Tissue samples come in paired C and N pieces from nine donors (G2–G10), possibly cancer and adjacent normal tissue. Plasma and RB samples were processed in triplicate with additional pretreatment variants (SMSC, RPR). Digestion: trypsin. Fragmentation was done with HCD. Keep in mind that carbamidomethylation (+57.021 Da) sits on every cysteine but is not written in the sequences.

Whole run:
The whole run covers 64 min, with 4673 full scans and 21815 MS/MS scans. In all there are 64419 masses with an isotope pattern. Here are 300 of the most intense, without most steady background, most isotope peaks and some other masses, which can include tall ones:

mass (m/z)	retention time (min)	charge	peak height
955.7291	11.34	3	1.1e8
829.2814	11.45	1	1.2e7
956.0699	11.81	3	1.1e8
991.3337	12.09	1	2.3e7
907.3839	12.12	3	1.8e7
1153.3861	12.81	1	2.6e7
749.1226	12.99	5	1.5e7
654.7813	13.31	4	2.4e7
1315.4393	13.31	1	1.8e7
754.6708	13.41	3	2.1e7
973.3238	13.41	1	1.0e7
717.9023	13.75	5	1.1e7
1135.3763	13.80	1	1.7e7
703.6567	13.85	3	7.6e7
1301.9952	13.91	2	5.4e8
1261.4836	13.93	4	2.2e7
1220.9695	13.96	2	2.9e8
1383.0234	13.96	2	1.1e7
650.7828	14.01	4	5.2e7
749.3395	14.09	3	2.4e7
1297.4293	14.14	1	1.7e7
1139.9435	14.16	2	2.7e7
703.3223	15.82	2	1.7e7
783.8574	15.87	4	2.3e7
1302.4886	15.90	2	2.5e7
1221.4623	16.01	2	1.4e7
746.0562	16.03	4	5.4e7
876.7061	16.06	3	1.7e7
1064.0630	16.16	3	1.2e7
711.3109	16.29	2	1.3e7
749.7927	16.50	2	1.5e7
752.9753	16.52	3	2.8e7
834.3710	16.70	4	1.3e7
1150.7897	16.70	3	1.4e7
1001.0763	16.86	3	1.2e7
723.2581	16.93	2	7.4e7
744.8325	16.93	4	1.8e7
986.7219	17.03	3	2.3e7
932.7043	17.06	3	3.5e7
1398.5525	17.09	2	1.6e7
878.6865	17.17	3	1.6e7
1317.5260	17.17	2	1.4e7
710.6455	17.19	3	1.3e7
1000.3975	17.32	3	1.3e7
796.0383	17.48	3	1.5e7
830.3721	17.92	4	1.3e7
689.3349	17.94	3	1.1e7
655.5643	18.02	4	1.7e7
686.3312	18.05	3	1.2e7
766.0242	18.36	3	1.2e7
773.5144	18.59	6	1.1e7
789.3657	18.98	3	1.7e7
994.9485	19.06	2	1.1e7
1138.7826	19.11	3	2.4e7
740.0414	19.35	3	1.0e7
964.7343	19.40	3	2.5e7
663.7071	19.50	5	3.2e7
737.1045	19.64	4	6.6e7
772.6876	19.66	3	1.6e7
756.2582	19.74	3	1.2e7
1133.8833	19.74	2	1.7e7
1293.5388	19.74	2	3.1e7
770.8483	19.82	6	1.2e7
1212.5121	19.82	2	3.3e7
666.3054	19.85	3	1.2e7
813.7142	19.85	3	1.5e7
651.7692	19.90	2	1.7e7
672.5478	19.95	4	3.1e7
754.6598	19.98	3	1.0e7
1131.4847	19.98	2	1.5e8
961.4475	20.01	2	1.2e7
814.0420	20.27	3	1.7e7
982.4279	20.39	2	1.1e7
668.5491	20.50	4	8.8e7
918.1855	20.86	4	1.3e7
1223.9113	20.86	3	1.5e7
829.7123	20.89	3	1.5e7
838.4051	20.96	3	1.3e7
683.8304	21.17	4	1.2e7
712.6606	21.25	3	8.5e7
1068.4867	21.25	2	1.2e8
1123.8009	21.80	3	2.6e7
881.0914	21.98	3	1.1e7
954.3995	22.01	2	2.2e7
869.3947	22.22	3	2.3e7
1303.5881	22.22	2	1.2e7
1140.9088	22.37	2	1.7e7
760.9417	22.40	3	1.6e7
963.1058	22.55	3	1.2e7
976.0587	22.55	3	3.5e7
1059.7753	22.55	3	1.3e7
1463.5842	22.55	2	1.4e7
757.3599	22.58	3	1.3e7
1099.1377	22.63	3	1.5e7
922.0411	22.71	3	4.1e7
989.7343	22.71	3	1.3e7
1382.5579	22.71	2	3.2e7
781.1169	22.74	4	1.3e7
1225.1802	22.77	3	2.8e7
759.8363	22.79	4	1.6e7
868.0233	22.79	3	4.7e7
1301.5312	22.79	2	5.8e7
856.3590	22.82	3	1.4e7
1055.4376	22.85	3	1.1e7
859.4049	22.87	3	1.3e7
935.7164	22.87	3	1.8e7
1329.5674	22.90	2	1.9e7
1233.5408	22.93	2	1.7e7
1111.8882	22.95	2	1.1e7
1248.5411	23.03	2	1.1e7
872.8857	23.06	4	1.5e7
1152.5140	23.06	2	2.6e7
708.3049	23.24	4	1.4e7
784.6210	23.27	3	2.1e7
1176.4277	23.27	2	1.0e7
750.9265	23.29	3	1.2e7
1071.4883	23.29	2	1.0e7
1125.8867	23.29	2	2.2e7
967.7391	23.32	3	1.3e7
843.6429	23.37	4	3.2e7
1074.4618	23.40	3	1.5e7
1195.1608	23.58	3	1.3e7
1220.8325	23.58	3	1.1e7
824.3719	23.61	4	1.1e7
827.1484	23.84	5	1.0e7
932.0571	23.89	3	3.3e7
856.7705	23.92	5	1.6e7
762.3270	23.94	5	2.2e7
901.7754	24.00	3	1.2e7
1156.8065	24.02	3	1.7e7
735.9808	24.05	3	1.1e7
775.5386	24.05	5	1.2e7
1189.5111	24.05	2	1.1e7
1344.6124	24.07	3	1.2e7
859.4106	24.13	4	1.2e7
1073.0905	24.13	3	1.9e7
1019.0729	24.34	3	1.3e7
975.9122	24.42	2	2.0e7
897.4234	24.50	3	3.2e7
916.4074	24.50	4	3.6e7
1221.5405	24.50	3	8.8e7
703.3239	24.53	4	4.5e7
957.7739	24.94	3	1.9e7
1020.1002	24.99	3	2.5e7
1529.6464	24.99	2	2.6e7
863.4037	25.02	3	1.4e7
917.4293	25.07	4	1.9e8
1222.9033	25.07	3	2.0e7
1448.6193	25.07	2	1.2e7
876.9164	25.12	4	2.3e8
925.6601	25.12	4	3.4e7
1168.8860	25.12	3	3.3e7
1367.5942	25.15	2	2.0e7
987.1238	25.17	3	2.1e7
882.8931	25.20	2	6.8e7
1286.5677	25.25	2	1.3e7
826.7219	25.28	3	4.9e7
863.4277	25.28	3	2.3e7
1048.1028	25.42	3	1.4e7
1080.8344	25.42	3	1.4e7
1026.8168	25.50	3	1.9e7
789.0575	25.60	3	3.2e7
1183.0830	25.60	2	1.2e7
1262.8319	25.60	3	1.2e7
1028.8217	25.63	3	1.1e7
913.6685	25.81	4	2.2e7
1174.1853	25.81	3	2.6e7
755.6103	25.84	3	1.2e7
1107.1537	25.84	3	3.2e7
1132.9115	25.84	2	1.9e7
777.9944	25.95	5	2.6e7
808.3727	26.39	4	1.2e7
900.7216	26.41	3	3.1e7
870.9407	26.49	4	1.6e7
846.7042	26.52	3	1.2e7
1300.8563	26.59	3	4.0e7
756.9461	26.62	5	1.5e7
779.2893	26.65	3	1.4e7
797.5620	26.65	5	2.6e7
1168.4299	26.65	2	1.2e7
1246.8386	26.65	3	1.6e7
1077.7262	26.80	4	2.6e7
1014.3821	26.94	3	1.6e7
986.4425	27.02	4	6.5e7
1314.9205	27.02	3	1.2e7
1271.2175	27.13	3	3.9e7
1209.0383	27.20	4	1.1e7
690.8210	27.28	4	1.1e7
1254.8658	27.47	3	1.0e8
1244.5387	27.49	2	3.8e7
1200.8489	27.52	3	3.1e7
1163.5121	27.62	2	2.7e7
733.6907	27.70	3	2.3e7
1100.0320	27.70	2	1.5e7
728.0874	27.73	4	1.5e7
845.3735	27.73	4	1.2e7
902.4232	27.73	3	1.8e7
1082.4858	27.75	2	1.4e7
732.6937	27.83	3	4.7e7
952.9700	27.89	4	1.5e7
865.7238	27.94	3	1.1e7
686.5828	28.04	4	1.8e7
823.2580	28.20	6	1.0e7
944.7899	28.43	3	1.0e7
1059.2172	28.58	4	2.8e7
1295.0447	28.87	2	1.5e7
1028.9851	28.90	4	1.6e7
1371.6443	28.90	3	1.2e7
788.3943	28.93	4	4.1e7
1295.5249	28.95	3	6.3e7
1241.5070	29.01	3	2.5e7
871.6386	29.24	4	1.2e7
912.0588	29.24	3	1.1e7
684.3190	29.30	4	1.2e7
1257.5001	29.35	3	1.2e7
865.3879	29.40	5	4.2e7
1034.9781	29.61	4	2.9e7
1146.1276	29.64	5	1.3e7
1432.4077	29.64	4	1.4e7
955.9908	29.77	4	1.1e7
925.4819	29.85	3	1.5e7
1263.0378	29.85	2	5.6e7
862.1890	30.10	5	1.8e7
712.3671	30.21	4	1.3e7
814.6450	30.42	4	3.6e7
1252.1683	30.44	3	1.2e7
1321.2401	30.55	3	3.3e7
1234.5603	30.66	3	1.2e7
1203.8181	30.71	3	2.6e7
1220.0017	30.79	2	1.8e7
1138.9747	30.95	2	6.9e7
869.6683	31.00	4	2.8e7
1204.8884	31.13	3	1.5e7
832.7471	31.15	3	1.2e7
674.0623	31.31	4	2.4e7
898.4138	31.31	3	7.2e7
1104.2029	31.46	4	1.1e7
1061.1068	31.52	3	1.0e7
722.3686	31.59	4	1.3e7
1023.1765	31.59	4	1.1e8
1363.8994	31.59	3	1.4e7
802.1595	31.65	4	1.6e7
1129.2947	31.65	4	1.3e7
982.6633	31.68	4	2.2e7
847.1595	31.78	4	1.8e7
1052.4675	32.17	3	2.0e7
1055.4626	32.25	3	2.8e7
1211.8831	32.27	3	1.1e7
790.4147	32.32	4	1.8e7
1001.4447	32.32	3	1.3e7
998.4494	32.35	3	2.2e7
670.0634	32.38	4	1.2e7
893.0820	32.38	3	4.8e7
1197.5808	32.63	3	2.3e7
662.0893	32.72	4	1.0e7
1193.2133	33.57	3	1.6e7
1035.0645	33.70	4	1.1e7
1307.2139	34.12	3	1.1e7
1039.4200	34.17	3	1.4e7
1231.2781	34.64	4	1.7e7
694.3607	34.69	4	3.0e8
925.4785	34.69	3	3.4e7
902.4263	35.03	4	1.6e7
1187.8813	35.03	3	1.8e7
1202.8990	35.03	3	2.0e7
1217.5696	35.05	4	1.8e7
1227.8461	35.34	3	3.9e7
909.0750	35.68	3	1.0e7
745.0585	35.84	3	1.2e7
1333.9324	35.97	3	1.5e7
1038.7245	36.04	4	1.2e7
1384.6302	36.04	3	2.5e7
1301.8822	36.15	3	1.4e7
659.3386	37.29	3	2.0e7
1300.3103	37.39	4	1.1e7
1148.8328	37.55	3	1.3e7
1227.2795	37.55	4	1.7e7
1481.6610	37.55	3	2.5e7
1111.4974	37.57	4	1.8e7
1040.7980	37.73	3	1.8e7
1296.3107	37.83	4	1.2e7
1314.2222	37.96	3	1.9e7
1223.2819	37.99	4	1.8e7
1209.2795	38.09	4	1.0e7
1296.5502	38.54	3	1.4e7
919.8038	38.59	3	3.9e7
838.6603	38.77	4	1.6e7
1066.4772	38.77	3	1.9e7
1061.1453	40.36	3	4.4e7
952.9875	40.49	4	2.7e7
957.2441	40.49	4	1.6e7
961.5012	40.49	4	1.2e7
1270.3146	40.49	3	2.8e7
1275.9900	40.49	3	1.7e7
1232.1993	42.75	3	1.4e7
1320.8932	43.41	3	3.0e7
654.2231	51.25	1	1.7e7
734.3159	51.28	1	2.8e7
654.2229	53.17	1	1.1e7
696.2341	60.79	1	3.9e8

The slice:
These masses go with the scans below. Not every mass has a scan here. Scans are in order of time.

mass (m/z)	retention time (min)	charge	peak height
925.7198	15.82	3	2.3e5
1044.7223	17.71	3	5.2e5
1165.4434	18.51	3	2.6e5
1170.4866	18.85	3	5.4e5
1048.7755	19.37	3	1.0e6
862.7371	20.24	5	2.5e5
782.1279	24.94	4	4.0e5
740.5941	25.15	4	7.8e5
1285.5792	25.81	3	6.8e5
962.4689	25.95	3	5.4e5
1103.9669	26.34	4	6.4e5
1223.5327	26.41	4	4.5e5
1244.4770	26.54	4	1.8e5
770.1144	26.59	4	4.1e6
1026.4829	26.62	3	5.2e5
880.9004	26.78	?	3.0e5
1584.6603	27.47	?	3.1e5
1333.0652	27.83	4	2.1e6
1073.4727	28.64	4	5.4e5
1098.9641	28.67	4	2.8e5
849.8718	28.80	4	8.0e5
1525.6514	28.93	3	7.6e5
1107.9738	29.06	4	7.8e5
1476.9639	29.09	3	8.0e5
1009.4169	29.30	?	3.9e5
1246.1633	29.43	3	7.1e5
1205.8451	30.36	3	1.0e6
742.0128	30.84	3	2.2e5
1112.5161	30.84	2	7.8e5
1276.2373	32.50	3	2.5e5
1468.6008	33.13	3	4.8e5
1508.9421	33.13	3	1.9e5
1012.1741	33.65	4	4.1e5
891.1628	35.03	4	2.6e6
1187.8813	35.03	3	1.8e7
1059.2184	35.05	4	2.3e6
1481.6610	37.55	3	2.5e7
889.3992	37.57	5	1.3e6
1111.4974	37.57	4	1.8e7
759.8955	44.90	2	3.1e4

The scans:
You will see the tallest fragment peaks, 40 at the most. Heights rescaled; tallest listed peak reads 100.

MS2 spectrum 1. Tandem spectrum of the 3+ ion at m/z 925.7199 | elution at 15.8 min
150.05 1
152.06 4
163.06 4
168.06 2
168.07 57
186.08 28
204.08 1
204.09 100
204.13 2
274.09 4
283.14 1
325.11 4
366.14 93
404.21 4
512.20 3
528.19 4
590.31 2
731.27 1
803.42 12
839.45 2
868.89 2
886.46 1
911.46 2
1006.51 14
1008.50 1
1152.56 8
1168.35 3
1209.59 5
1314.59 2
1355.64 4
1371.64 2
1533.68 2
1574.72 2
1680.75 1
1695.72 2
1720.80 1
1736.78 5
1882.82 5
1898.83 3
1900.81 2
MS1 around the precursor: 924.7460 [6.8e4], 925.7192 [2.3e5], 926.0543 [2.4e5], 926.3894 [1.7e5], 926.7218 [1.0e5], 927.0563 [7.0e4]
Interpreted peaks: 204.13 (y2), 404.21 (y4), 590.31 (y6), 283.14 (b3-H2O), 168.07 (ox HexNAc-2H2O), 186.08 (ox HexNAc-H2O), 204.09 (ox HexNAc), 366.14 (ox HexHexNAc), 512.20 (ox HexHexNAcFuc), 528.19 (ox Hex2HexNAc), 803.42 (Y0), 1006.51 (Y1), 1152.56 (Y1+Fuc), 1209.59 (Y2), 1355.64 (Y2+Fuc), 1371.64 (Y3), 1533.68 (Y4), 1695.72 (Y5)
First choice: N[Glycan:HexNAc5Hex5Fuc1]VSVAEGK, probability 90%

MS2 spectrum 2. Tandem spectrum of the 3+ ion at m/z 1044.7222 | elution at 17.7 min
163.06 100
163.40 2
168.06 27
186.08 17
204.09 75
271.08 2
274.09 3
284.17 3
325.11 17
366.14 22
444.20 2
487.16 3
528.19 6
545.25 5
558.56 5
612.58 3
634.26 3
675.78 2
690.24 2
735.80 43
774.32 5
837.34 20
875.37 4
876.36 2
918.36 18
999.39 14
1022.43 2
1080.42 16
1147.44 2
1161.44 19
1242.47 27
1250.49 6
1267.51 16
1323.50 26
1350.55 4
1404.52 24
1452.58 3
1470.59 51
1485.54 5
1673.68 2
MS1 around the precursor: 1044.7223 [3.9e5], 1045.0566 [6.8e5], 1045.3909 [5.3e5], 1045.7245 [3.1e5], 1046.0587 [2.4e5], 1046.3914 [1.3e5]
Interpreted peaks: 284.17 (y2), 444.20 (y3), 545.25 (y4), 774.32 (y7), 875.37 (y8), 1022.43 (y9), 168.06 (ox HexNAc-2H2O), 186.08 (ox HexNAc-H2O), 204.09 (ox HexNAc), 366.14 (ox HexHexNAc), 528.19 (ox Hex2HexNAc), 558.56 (Y2+++), 612.58 (Y3+++), 634.26 (Y0++), 735.80 (Y1++), 837.34 (Y2++), 918.36 (Y3++), 999.39 (Y4++), 1080.42 (Y5++), 1267.51 (Y0), 1470.59 (Y1), 1673.68 (Y2)
First choice: MNFTGGDTCHK plus an N-glycan near 1865 Da; its composition is open, probability 90%

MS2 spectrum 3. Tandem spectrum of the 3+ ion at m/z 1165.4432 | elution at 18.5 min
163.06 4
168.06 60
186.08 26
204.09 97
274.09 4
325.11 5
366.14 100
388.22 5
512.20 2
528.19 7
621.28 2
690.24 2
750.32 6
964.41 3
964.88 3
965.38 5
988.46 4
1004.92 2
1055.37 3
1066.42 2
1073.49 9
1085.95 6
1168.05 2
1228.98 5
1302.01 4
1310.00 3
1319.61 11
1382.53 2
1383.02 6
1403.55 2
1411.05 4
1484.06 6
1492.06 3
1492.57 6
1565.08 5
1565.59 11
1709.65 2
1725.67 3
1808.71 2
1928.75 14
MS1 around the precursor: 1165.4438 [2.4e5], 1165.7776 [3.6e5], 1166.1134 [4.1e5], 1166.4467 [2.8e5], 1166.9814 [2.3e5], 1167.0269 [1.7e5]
Interpreted peaks: 621.28 (y6), 750.32 (y7), 964.41 (y9), 168.06 (ox HexNAc-2H2O), 186.08 (ox HexNAc-H2O), 204.09 (ox HexNAc), 366.14 (ox HexHexNAc), 512.20 (ox HexHexNAcFuc), 528.19 (ox Hex2HexNAc), 964.88 (Y1++), 1066.42 (Y2++), 1725.67 (Y0), 1928.75 (Y1), 965.38 (Y1++ M+1)
First choice: VN[Glycan:HexNAc4Hex5Fuc1]GSCEDVDECATGGR, probability 90%

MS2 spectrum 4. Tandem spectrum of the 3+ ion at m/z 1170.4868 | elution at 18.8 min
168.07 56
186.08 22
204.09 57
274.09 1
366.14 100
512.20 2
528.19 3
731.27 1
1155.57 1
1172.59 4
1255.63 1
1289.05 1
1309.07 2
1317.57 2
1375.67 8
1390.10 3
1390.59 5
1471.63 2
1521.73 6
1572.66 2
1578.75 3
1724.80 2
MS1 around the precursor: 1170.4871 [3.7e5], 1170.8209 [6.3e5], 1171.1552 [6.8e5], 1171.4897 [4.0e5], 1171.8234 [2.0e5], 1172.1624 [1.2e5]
Interpreted peaks: no ion series assigned
First choice: no reliable match

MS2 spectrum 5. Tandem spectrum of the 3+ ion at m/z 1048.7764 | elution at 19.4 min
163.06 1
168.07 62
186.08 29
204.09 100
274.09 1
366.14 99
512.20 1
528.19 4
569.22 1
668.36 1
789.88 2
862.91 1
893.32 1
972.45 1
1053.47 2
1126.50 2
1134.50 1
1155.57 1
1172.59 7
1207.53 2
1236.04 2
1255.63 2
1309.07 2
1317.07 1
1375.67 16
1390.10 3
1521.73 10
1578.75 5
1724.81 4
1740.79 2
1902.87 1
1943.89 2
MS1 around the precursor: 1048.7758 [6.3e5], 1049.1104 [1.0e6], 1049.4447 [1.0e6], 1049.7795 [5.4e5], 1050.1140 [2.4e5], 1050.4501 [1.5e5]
Interpreted peaks: no ion series assigned
First choice: no reliable match

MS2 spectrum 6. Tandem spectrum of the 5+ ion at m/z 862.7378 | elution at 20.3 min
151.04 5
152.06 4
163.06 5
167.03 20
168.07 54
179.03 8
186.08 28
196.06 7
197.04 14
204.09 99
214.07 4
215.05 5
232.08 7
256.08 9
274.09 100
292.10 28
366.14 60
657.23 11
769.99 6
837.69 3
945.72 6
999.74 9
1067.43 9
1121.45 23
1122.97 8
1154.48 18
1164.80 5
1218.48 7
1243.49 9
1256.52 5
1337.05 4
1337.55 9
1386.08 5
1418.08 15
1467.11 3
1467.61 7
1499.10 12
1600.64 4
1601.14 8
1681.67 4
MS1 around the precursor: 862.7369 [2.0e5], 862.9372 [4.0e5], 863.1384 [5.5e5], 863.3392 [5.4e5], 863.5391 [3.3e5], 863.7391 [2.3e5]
Interpreted peaks: no ion series assigned
First choice: no confident match

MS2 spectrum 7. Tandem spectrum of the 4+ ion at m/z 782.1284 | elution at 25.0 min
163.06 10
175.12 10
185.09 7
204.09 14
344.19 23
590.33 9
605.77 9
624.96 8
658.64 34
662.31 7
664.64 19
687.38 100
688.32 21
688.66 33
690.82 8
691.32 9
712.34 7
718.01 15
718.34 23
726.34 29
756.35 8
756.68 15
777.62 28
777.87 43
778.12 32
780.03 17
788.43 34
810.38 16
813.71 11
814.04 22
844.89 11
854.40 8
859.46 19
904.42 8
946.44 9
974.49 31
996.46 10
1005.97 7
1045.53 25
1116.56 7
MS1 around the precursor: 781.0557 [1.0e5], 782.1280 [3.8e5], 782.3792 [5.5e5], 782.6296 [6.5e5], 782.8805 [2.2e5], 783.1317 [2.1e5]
Interpreted peaks: 175.12 (y1), 590.33 (y6), 687.38 (y7), 344.19 (y7++), 788.43 (y8), 859.46 (y9), 974.49 (y10), 1045.53 (y11), 1116.56 (y12), 605.77 (b12++), 662.31 (b13++), 690.82 (b14++), 726.34 (b15++), 810.38 (b17++), 904.42 (b19++), 718.01 (b23+++), 756.35 (b24+++), 780.03 (b25+++), 813.71 (b26+++), 844.89 (b18-H2O++), 946.44 (b20-NH3++), 996.46 (b21-H2O++), 777.62 (parent-H2O++++), 777.87 (parent-NH3++++), 185.09 (int. AP[Oxidation]), 691.32 (b14++ M+1), 718.34 (b23+++ M+1), 756.68 (b24+++ M+1), 778.12 (parent-NH3++++ M+1), 814.04 (b26+++ M+1)
First choice: DSRPAMAP[Oxidation]GSSHLGAPASTTTAADATPSGSLAR, probability 70%; alternatively DSRPAM[Oxidation]APGSSHLGAPASTTTAADATPSGSLAR, probability 15%

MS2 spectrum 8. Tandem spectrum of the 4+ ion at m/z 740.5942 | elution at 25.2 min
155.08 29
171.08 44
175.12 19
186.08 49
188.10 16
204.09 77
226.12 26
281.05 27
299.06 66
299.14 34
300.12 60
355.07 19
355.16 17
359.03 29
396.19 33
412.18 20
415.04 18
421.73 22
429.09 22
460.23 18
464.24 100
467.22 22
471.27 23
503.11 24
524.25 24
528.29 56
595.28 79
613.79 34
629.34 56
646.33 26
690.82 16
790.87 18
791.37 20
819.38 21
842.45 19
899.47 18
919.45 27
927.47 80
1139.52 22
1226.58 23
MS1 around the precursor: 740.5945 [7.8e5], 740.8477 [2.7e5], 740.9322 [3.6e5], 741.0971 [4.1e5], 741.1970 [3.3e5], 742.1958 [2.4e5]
Interpreted peaks: 175.12 (y1), 471.27 (y5), 528.29 (y6), 629.34 (y7), 927.47 (y10), 464.24 (y10++), 1226.58 (y13), 613.79 (y13++), 790.87 (y17++), 819.38 (y18++), 155.08 (b2), 396.19 (b5), 467.22 (b6), 524.25 (b7), 595.28 (b8), 171.08 (int. P[Oxidation]G), 226.12 (int. PQ), 299.14 (int. P[Oxidation]GQ), 300.12 (int. GEP[Oxidation]), 355.16 (int. PAGE), 791.37 (y17++ M+1)
First choice: GPP[Oxidation]GAAGAP[Oxidation]GPQGFQGPAGEP[Oxidation]GEP[Oxidation]GQTGPAGAR, probability 35%

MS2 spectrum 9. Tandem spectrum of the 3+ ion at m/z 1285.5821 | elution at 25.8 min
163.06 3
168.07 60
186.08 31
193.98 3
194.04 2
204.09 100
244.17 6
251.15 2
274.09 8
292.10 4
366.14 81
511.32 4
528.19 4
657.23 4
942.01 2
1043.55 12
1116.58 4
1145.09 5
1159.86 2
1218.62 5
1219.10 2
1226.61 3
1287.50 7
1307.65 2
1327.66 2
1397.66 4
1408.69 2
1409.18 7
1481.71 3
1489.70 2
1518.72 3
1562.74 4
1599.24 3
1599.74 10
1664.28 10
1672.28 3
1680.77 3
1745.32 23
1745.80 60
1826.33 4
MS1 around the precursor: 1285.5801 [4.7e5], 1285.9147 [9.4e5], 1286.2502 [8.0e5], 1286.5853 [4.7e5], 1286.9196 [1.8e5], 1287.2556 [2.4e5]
Interpreted peaks: no ion series assigned
First choice: no peptide assigned

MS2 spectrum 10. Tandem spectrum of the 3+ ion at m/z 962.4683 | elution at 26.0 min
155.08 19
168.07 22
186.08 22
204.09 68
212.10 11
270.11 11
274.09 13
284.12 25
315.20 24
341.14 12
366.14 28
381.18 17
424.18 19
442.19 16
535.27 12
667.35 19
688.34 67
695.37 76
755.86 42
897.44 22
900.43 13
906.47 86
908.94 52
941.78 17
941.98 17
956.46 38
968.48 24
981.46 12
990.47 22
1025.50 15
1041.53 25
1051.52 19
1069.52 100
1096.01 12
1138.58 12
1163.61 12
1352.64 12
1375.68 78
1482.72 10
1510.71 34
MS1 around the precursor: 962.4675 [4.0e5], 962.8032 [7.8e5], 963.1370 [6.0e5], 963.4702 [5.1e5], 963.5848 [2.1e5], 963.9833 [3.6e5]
Interpreted peaks: 315.20 (y3), 695.37 (y7), 906.47 (y9), 1163.61 (y12), 1375.68 (y14), 688.34 (y14++), 908.94 (y19++), 667.35 (b6), 897.44 (b8), 968.48 (b9), 1069.52 (b10), 535.27 (b10++), 1352.64 (b13), 1510.71 (b15), 755.86 (b15++), 990.47 (b20++), 1096.01 (b22++), 900.43 (y19-NH3++), 1051.52 (b10-H2O), 981.46 (b20-H2O++), 1041.53 (a10), 1482.72 (a15), 956.46 (parent-H2O+++), 155.08 (int. PG), 212.10 (int. PN), 270.11 (int. PDG), 284.12 (int. PGE), 341.14 (int. PGEG), 381.18 (int. PGPE), 442.19 (int. PGEGT)
First choice: RAPVQDTEATPGEGTPDGSLPNPGPEPAK, probability 90%

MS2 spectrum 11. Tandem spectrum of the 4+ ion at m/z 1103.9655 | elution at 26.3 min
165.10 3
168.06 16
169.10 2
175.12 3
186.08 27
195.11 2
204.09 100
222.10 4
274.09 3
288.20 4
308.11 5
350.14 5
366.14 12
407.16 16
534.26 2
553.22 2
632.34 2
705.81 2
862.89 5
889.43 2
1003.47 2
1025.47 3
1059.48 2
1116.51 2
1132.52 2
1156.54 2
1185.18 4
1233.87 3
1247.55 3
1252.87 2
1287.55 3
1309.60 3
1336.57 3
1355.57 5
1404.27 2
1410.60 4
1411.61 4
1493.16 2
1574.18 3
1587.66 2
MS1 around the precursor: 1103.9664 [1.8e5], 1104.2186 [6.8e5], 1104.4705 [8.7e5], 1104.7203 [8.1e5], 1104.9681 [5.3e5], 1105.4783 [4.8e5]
Interpreted peaks: no ion series assigned
First choice: unknown

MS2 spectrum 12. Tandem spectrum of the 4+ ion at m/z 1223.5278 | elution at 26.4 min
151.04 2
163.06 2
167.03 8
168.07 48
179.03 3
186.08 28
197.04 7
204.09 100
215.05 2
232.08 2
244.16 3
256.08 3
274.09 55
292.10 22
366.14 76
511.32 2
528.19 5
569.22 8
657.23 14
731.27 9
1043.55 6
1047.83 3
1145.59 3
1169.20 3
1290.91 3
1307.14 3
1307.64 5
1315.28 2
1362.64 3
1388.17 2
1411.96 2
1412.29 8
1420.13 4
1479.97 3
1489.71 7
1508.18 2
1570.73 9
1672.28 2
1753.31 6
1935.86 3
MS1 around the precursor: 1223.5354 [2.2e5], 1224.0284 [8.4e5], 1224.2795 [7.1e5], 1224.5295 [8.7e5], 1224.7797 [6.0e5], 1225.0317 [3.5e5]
Interpreted peaks: no ion series assigned
First choice: no confident match

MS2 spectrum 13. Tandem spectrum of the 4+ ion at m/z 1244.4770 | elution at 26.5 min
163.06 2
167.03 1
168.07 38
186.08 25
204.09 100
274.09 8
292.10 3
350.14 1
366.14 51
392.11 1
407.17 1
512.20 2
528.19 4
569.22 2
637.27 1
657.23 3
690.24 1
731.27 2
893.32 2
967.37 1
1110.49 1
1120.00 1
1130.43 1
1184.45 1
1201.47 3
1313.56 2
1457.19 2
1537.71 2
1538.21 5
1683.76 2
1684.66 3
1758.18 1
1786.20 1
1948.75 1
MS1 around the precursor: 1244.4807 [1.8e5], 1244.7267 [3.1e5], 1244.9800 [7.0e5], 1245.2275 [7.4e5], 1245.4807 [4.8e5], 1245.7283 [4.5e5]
Interpreted peaks: no ion series assigned
First choice: not identified

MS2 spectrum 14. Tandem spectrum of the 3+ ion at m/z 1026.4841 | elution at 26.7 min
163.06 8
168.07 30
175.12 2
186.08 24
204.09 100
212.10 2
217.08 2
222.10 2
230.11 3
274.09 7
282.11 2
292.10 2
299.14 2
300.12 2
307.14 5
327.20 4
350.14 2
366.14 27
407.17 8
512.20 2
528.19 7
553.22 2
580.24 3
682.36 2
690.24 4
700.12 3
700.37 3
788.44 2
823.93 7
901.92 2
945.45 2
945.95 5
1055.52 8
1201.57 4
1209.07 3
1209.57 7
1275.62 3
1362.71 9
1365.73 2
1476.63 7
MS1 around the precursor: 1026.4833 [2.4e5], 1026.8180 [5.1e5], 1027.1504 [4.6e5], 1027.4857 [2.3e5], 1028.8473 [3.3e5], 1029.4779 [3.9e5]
Interpreted peaks: 307.14 (y2), 580.24 (y5), 1476.63 (y14), 901.92 (y17++), 1209.07 (y23++), 217.08 (b2), 1275.62 (b12), 282.11 (y5-NH3++), 300.12 (b3-H2O), 1209.57 (y23++ M+1)
First choice: DTTQSKPVSSPFPTKPLEGQAEGDSGECK, probability 60%

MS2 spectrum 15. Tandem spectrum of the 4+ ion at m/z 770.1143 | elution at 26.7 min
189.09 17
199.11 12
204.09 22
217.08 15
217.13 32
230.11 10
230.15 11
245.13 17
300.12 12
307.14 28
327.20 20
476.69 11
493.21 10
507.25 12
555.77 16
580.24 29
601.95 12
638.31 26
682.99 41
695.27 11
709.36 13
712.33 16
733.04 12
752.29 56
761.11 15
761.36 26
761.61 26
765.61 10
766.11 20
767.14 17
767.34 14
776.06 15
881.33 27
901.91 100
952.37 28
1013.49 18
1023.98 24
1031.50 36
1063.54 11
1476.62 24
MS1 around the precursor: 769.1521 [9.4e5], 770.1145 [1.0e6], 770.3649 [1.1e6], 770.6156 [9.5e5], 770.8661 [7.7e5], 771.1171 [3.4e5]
Interpreted peaks: 307.14 (y2), 493.21 (y4), 580.24 (y5), 695.27 (y6), 752.29 (y7), 881.33 (y8), 952.37 (y9), 476.69 (y9++), 1476.62 (y14), 901.91 (y17++), 1023.98 (y19++), 682.99 (y19+++), 217.08 (b2), 1031.50 (b10), 638.31 (b12++), 1063.54 (b20++), 709.36 (b20+++), 733.04 (b21+++), 776.06 (b22+++), 300.12 (b3-H2O), 1013.49 (b10-H2O), 507.25 (b10-H2O++), 555.77 (b11-H2O++), 189.09 (a2), 765.61 (parent-H2O++++), 199.11 (int. PT), 217.13 (int. PF-CO), 230.11 (int. TQ), 230.15 (int. TK), 245.13 (int. PF), 327.20 (int. PTK)
First choice: DTTQSKPVSSPFPTKPLEGQAEGDSGECK, probability 90%

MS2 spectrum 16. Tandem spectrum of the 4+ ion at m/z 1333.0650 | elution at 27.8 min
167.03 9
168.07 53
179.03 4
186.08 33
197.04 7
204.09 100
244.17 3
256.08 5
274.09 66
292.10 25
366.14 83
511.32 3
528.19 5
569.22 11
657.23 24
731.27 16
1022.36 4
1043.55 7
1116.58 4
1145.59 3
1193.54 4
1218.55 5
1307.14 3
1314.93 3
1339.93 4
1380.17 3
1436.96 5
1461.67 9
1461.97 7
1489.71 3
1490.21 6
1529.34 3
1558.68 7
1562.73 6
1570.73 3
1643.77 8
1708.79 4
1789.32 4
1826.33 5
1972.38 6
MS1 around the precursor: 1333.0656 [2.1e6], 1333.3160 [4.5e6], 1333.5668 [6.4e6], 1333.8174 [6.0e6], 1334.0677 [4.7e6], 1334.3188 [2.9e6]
Interpreted peaks: no ion series assigned
First choice: unidentified

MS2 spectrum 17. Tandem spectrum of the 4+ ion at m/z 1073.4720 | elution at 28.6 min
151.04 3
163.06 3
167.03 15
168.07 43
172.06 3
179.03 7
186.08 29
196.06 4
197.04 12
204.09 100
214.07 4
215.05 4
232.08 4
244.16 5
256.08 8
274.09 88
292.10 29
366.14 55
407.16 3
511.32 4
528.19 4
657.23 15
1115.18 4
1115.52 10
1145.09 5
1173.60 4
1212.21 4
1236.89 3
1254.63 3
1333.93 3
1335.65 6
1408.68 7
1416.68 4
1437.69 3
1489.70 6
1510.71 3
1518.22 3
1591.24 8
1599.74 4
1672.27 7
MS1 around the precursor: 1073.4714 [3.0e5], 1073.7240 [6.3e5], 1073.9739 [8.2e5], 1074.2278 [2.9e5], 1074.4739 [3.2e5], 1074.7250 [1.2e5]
Interpreted peaks: no ion series assigned
First choice: unknown

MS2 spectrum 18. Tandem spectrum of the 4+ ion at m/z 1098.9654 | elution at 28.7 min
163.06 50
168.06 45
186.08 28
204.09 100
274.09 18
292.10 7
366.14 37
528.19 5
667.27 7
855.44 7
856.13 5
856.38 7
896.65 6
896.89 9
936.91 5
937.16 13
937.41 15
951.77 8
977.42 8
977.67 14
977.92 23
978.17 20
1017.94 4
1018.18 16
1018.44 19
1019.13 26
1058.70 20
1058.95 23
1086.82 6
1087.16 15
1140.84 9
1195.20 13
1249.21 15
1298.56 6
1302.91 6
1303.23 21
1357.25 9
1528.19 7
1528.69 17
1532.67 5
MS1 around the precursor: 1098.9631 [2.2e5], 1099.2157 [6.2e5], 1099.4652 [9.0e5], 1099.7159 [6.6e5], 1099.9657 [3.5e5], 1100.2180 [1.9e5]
Interpreted peaks: no ion series assigned
First choice: unassigned

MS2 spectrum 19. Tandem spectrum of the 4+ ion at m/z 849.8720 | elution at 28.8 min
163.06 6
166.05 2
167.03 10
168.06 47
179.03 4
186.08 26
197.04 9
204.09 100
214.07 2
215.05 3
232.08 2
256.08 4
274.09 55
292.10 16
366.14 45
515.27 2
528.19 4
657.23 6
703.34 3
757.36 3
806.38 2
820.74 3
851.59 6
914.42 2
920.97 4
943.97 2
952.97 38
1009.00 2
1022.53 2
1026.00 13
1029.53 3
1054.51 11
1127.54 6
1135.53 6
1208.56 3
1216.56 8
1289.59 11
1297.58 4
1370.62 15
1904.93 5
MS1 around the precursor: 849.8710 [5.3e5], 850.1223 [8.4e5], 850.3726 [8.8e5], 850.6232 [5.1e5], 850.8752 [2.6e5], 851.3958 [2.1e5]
Interpreted peaks: no ion series assigned
First choice: no reliable match

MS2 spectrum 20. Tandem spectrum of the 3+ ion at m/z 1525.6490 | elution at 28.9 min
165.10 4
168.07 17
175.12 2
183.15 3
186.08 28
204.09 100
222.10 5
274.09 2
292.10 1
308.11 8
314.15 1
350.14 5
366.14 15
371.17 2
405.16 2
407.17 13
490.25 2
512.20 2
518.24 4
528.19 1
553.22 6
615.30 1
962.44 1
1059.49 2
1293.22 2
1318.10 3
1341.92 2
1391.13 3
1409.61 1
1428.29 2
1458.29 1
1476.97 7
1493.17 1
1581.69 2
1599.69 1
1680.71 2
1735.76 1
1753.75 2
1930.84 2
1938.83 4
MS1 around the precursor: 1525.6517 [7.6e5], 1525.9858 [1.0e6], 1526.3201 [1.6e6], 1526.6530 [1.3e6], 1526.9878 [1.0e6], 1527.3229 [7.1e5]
Interpreted peaks: no ion series assigned
First choice: not identified

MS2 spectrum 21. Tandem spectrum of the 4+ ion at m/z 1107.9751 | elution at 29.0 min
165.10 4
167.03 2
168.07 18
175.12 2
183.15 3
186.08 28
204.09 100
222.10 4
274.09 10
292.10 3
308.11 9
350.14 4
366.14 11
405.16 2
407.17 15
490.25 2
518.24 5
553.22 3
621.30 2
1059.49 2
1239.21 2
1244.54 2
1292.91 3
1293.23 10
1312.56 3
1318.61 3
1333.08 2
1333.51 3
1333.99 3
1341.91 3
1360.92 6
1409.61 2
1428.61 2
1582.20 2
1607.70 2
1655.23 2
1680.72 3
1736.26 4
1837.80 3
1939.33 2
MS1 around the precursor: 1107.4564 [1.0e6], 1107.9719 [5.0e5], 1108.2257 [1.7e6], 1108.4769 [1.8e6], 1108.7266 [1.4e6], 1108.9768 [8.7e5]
Interpreted peaks: no ion series assigned
First choice: no reliable match

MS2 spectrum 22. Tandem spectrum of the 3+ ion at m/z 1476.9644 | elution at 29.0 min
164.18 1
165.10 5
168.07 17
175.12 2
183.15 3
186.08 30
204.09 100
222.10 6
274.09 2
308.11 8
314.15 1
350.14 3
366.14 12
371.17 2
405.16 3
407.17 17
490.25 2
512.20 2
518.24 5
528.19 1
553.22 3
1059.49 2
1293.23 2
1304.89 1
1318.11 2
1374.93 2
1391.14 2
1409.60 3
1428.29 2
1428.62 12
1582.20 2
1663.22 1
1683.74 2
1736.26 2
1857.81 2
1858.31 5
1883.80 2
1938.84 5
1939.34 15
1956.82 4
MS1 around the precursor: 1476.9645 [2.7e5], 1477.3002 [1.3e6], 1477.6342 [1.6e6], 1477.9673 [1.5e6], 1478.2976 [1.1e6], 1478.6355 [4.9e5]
Interpreted peaks: no ion series assigned
First choice: unknown

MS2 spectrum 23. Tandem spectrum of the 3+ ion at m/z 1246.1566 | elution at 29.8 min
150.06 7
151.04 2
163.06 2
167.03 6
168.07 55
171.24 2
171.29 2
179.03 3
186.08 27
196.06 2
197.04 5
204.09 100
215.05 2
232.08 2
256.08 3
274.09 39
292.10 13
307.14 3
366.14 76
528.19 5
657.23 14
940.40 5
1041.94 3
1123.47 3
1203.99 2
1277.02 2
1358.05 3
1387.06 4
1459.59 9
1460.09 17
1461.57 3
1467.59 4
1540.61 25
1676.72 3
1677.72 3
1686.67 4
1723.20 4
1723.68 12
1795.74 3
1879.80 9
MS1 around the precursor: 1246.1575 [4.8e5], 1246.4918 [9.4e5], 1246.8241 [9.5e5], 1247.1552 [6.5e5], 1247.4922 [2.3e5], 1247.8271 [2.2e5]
Interpreted peaks: no ion series assigned
First choice: unknown

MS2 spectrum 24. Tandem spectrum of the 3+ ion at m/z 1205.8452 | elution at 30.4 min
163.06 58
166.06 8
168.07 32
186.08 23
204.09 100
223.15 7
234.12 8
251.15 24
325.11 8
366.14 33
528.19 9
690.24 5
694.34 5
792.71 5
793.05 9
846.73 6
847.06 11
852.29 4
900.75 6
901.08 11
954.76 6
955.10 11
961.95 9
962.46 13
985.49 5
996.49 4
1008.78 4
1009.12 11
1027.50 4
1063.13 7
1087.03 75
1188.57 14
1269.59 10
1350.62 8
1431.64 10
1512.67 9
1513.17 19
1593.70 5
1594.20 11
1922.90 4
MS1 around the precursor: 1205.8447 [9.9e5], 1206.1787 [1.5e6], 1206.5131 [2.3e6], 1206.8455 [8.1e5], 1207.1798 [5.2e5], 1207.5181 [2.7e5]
Interpreted peaks: no ion series assigned
First choice: none found

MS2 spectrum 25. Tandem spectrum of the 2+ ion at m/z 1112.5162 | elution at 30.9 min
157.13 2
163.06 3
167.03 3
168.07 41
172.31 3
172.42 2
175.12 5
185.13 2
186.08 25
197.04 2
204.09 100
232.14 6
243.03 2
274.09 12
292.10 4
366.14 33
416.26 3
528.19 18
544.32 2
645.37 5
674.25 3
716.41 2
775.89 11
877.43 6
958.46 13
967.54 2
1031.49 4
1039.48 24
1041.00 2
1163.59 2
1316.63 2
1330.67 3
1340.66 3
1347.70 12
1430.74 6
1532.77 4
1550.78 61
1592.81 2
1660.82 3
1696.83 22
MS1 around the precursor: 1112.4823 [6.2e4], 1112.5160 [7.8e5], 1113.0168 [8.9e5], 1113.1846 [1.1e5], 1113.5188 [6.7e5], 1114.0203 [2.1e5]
Interpreted peaks: 175.12 (y1), 232.14 (y2), 416.26 (y4), 544.32 (y5), 645.37 (y6), 716.41 (y7), 185.13 (b2), 157.13 (a2), 168.07 (ox HexNAc-2H2O), 186.08 (ox HexNAc-H2O), 204.09 (ox HexNAc), 366.14 (ox HexHexNAc), 528.19 (ox Hex2HexNAc), 775.89 (Y1++), 877.43 (Y2++), 958.46 (Y3++), 1039.48 (Y4++), 1347.70 (Y0), 1550.78 (Y1), 1696.83 (Y1+Fuc)
First choice: ALGFENATQALGR with an N-glycan of about 876 Da, composition not settled, probability 90%

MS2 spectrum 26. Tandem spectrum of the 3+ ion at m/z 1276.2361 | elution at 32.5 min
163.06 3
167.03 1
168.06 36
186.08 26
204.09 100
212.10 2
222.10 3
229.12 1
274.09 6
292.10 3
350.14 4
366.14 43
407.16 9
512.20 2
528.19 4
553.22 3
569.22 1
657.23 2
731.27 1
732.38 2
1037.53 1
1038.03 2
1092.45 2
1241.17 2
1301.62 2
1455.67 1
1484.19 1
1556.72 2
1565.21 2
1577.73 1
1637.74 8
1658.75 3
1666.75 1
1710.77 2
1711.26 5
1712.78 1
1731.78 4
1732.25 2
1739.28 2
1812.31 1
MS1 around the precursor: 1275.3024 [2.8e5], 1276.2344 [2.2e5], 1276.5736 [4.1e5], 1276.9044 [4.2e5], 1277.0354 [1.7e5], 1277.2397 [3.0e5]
Interpreted peaks: no ion series assigned
First choice: unassigned

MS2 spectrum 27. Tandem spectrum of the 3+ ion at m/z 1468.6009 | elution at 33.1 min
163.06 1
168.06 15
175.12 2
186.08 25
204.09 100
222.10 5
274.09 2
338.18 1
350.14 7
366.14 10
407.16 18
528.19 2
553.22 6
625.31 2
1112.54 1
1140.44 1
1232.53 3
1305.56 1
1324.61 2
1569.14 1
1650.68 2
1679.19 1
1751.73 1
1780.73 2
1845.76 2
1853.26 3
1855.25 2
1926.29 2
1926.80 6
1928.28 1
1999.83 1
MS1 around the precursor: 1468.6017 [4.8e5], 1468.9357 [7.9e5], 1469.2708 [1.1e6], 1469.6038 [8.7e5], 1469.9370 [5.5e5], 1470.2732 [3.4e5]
Interpreted peaks: 175.12 (y1), 338.18 (y2), 625.31 (y4), 1140.44 (b10), 168.06 (ox HexNAc-2H2O), 186.08 (ox HexNAc-H2O), 204.09 (ox HexNAc), 366.14 (ox HexHexNAc), 528.19 (ox Hex2HexNAc), 1232.53 (Y1++), 1305.56 (Y1+Fuc++)
First choice: LGDCISEDSYPDGNITWYR carrying about 2143 Da of N-glycan of unsettled composition, probability 90%

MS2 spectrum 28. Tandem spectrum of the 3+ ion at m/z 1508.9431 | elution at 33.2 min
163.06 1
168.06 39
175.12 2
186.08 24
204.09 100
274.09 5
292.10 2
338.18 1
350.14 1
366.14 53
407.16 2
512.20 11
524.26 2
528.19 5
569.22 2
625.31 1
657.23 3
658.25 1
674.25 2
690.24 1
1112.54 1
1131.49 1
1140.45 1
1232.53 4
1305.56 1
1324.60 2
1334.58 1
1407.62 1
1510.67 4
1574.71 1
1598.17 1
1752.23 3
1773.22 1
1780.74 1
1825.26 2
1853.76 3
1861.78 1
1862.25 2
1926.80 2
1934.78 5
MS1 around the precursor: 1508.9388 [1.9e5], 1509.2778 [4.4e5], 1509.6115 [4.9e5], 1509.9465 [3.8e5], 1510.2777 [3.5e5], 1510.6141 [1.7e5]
Interpreted peaks: 175.12 (y1), 338.18 (y2), 524.26 (y3), 625.31 (y4), 1140.45 (b10), 168.06 (ox HexNAc-2H2O), 186.08 (ox HexNAc-H2O), 204.09 (ox HexNAc), 274.09 (ox NeuAc-H2O), 292.10 (ox NeuAc), 366.14 (ox HexHexNAc), 512.20 (ox HexHexNAcFuc), 528.19 (ox Hex2HexNAc), 657.23 (ox HexHexNAcNeuAc), 1232.53 (Y1++), 1305.56 (Y1+Fuc++)
First choice: LGDCISEDSYPDGN[Glycan:HexNAc5Hex5Fuc1NeuAc1]ITWYR with an M+1 precursor, probability 90%

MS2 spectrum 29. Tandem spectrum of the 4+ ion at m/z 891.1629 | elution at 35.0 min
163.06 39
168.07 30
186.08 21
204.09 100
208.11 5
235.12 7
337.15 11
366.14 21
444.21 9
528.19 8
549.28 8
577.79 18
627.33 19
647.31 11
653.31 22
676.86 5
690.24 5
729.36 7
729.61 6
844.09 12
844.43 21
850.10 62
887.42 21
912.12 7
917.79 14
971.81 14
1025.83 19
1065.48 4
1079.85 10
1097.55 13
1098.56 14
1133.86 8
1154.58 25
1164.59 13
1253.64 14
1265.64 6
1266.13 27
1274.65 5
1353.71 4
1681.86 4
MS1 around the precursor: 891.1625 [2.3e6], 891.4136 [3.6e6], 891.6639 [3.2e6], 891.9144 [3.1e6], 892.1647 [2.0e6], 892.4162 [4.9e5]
Interpreted peaks: 653.31 (y5), 887.42 (y7), 444.21 (y7++), 1097.55 (y9), 549.28 (y9++), 1154.58 (y10), 577.79 (y10++), 1253.64 (y11), 627.33 (y11++), 676.86 (y12++), 1681.86 (y15), 208.11 (b2-H2O), 337.15 (b3-NH3), 647.31 (b6-NH3), 168.07 (ox HexNAc-2H2O), 186.08 (ox HexNAc-H2O), 204.09 (ox HexNAc), 366.14 (ox HexHexNAc), 528.19 (ox Hex2HexNAc), 850.10 (Y1+++), 917.79 (Y2+++), 971.81 (Y3+++), 1025.83 (Y4+++), 1079.85 (Y5+++), 1274.65 (Y1++), 235.12 (int. PH), 1098.56 (y9 M+1)
First choice: QPQPN[Glycan:HexNAc2Hex5]VSELVVGPLPHPSYMR, probability 90%

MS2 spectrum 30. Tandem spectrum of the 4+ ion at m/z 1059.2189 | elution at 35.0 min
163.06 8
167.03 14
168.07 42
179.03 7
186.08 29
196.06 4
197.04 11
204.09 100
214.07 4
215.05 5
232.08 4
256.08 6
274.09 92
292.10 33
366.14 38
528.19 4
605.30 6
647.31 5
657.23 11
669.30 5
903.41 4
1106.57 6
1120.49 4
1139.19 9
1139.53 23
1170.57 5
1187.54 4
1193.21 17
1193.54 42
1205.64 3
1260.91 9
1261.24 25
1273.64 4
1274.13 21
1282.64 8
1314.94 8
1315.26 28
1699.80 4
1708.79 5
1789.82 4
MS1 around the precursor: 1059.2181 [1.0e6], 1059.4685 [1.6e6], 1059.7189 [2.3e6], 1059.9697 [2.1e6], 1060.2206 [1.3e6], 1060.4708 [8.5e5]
Interpreted peaks: no ion series assigned
First choice: unknown

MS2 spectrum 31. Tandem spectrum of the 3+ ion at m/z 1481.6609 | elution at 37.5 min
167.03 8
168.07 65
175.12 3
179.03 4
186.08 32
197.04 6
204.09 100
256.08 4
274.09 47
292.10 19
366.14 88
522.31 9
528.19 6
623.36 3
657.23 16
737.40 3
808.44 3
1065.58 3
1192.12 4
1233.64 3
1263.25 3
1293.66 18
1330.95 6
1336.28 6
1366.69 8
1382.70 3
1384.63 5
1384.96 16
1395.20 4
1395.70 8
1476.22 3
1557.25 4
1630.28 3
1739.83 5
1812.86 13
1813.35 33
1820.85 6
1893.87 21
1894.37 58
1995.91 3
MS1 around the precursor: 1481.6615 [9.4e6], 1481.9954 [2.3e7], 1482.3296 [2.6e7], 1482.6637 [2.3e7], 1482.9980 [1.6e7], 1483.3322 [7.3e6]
Interpreted peaks: 175.12 (y1), 522.31 (y4), 623.36 (y5), 737.40 (y6), 808.44 (y7), 1065.58 (y10), 168.07 (ox HexNAc-2H2O), 186.08 (ox HexNAc-H2O), 204.09 (ox HexNAc), 274.09 (ox NeuAc-H2O), 292.10 (ox NeuAc), 366.14 (ox HexHexNAc), 528.19 (ox Hex2HexNAc), 657.23 (ox HexHexNAcNeuAc), 1192.12 (Y0++), 1293.66 (Y1++), 1366.69 (Y1+Fuc++), 1395.20 (Y2++), 1476.22 (Y3++), 1557.25 (Y4++), 1395.70 (Y2++ M+1)
First choice: LGLSFNSISAVDN[Glycan:HexNAc4Hex5Fuc1NeuAc1]GSLANTPHLR, probability 90%

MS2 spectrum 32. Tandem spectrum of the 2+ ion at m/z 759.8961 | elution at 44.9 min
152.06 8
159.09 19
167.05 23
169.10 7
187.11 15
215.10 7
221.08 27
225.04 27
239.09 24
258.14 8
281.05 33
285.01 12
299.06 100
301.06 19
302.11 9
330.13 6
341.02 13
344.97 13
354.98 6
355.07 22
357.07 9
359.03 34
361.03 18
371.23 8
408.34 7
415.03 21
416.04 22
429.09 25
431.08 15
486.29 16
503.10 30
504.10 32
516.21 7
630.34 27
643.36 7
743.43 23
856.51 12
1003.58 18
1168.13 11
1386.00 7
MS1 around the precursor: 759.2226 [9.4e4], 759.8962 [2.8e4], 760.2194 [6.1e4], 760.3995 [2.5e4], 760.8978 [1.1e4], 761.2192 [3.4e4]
Interpreted peaks: 486.29 (y4), 630.34 (y6), 743.43 (y7), 856.51 (y8), 1003.58 (y9), 215.10 (b2), 330.13 (b3), 516.21 (b4), 258.14 (y2-H2O), 371.23 (y3-H2O), 187.11 (a2), 159.09 (immonium W)
First choice: DVDWFLLGSPIEK, probability 99%

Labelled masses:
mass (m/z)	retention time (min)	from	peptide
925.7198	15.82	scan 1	N[Glycan:HexNAc5Hex5Fuc1]VSVAEGK
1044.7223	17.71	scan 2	MNFTGGDTCHK plus an N-glycan near 1865 Da; its composition is open
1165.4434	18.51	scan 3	VN[Glycan:HexNAc4Hex5Fuc1]GSCEDVDECATGGR
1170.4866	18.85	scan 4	unknown
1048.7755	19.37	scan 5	unknown
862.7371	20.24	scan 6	unknown
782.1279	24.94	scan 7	DSRPAMAP[Oxidation]GSSHLGAPASTTTAADATPSGSLAR (site uncertain)
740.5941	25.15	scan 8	GPP[Oxidation]GAAGAP[Oxidation]GPQGFQGPAGEP[Oxidation]GEP[Oxidation]GQTGPAGAR (only a guess)
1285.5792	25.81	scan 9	unknown
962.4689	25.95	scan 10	RAPVQDTEATPGEGTPDGSLPNPGPEPAK
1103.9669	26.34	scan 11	unknown
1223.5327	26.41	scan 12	unknown
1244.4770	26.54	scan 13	unknown
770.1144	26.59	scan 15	DTTQSKPVSSPFPTKPLEGQAEGDSGECK
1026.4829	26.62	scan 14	DTTQSKPVSSPFPTKPLEGQAEGDSGECK (uncertain)
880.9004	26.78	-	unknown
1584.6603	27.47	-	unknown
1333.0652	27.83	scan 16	unknown
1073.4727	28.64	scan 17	unknown
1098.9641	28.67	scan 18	unknown
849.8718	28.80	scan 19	unknown
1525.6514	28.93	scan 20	unknown
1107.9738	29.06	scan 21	unknown
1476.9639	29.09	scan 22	unknown
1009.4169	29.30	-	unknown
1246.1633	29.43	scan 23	unknown
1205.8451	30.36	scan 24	unknown
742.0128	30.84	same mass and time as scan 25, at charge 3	ALGFENATQALGR, glycosylated (about 876 Da of glycan, composition uncertain)
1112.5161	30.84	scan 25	ALGFENATQALGR, glycosylated (about 876 Da of glycan, composition uncertain)
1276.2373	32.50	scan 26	unknown
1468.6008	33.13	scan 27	LGDCISEDSYPDGNITWYR, glycosylated (about 2143 Da of glycan, composition uncertain)
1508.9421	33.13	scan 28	LGDCISEDSYPDGN[Glycan:HexNAc5Hex5Fuc1NeuAc1]ITWYR with an M+1 precursor
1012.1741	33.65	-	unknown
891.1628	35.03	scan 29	QPQPN[Glycan:HexNAc2Hex5]VSELVVGPLPHPSYMR
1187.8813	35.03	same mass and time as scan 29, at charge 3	QPQPN[Glycan:HexNAc2Hex5]VSELVVGPLPHPSYMR
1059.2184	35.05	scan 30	unknown
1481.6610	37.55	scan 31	LGLSFNSISAVDN[Glycan:HexNAc4Hex5Fuc1NeuAc1]GSLANTPHLR
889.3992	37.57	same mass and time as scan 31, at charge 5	LGLSFNSISAVDN[Glycan:HexNAc4Hex5Fuc1NeuAc1]GSLANTPHLR
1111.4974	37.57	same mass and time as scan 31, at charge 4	LGLSFNSISAVDN[Glycan:HexNAc4Hex5Fuc1NeuAc1]GSLANTPHLR
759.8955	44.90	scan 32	DVDWFLLGSPIEK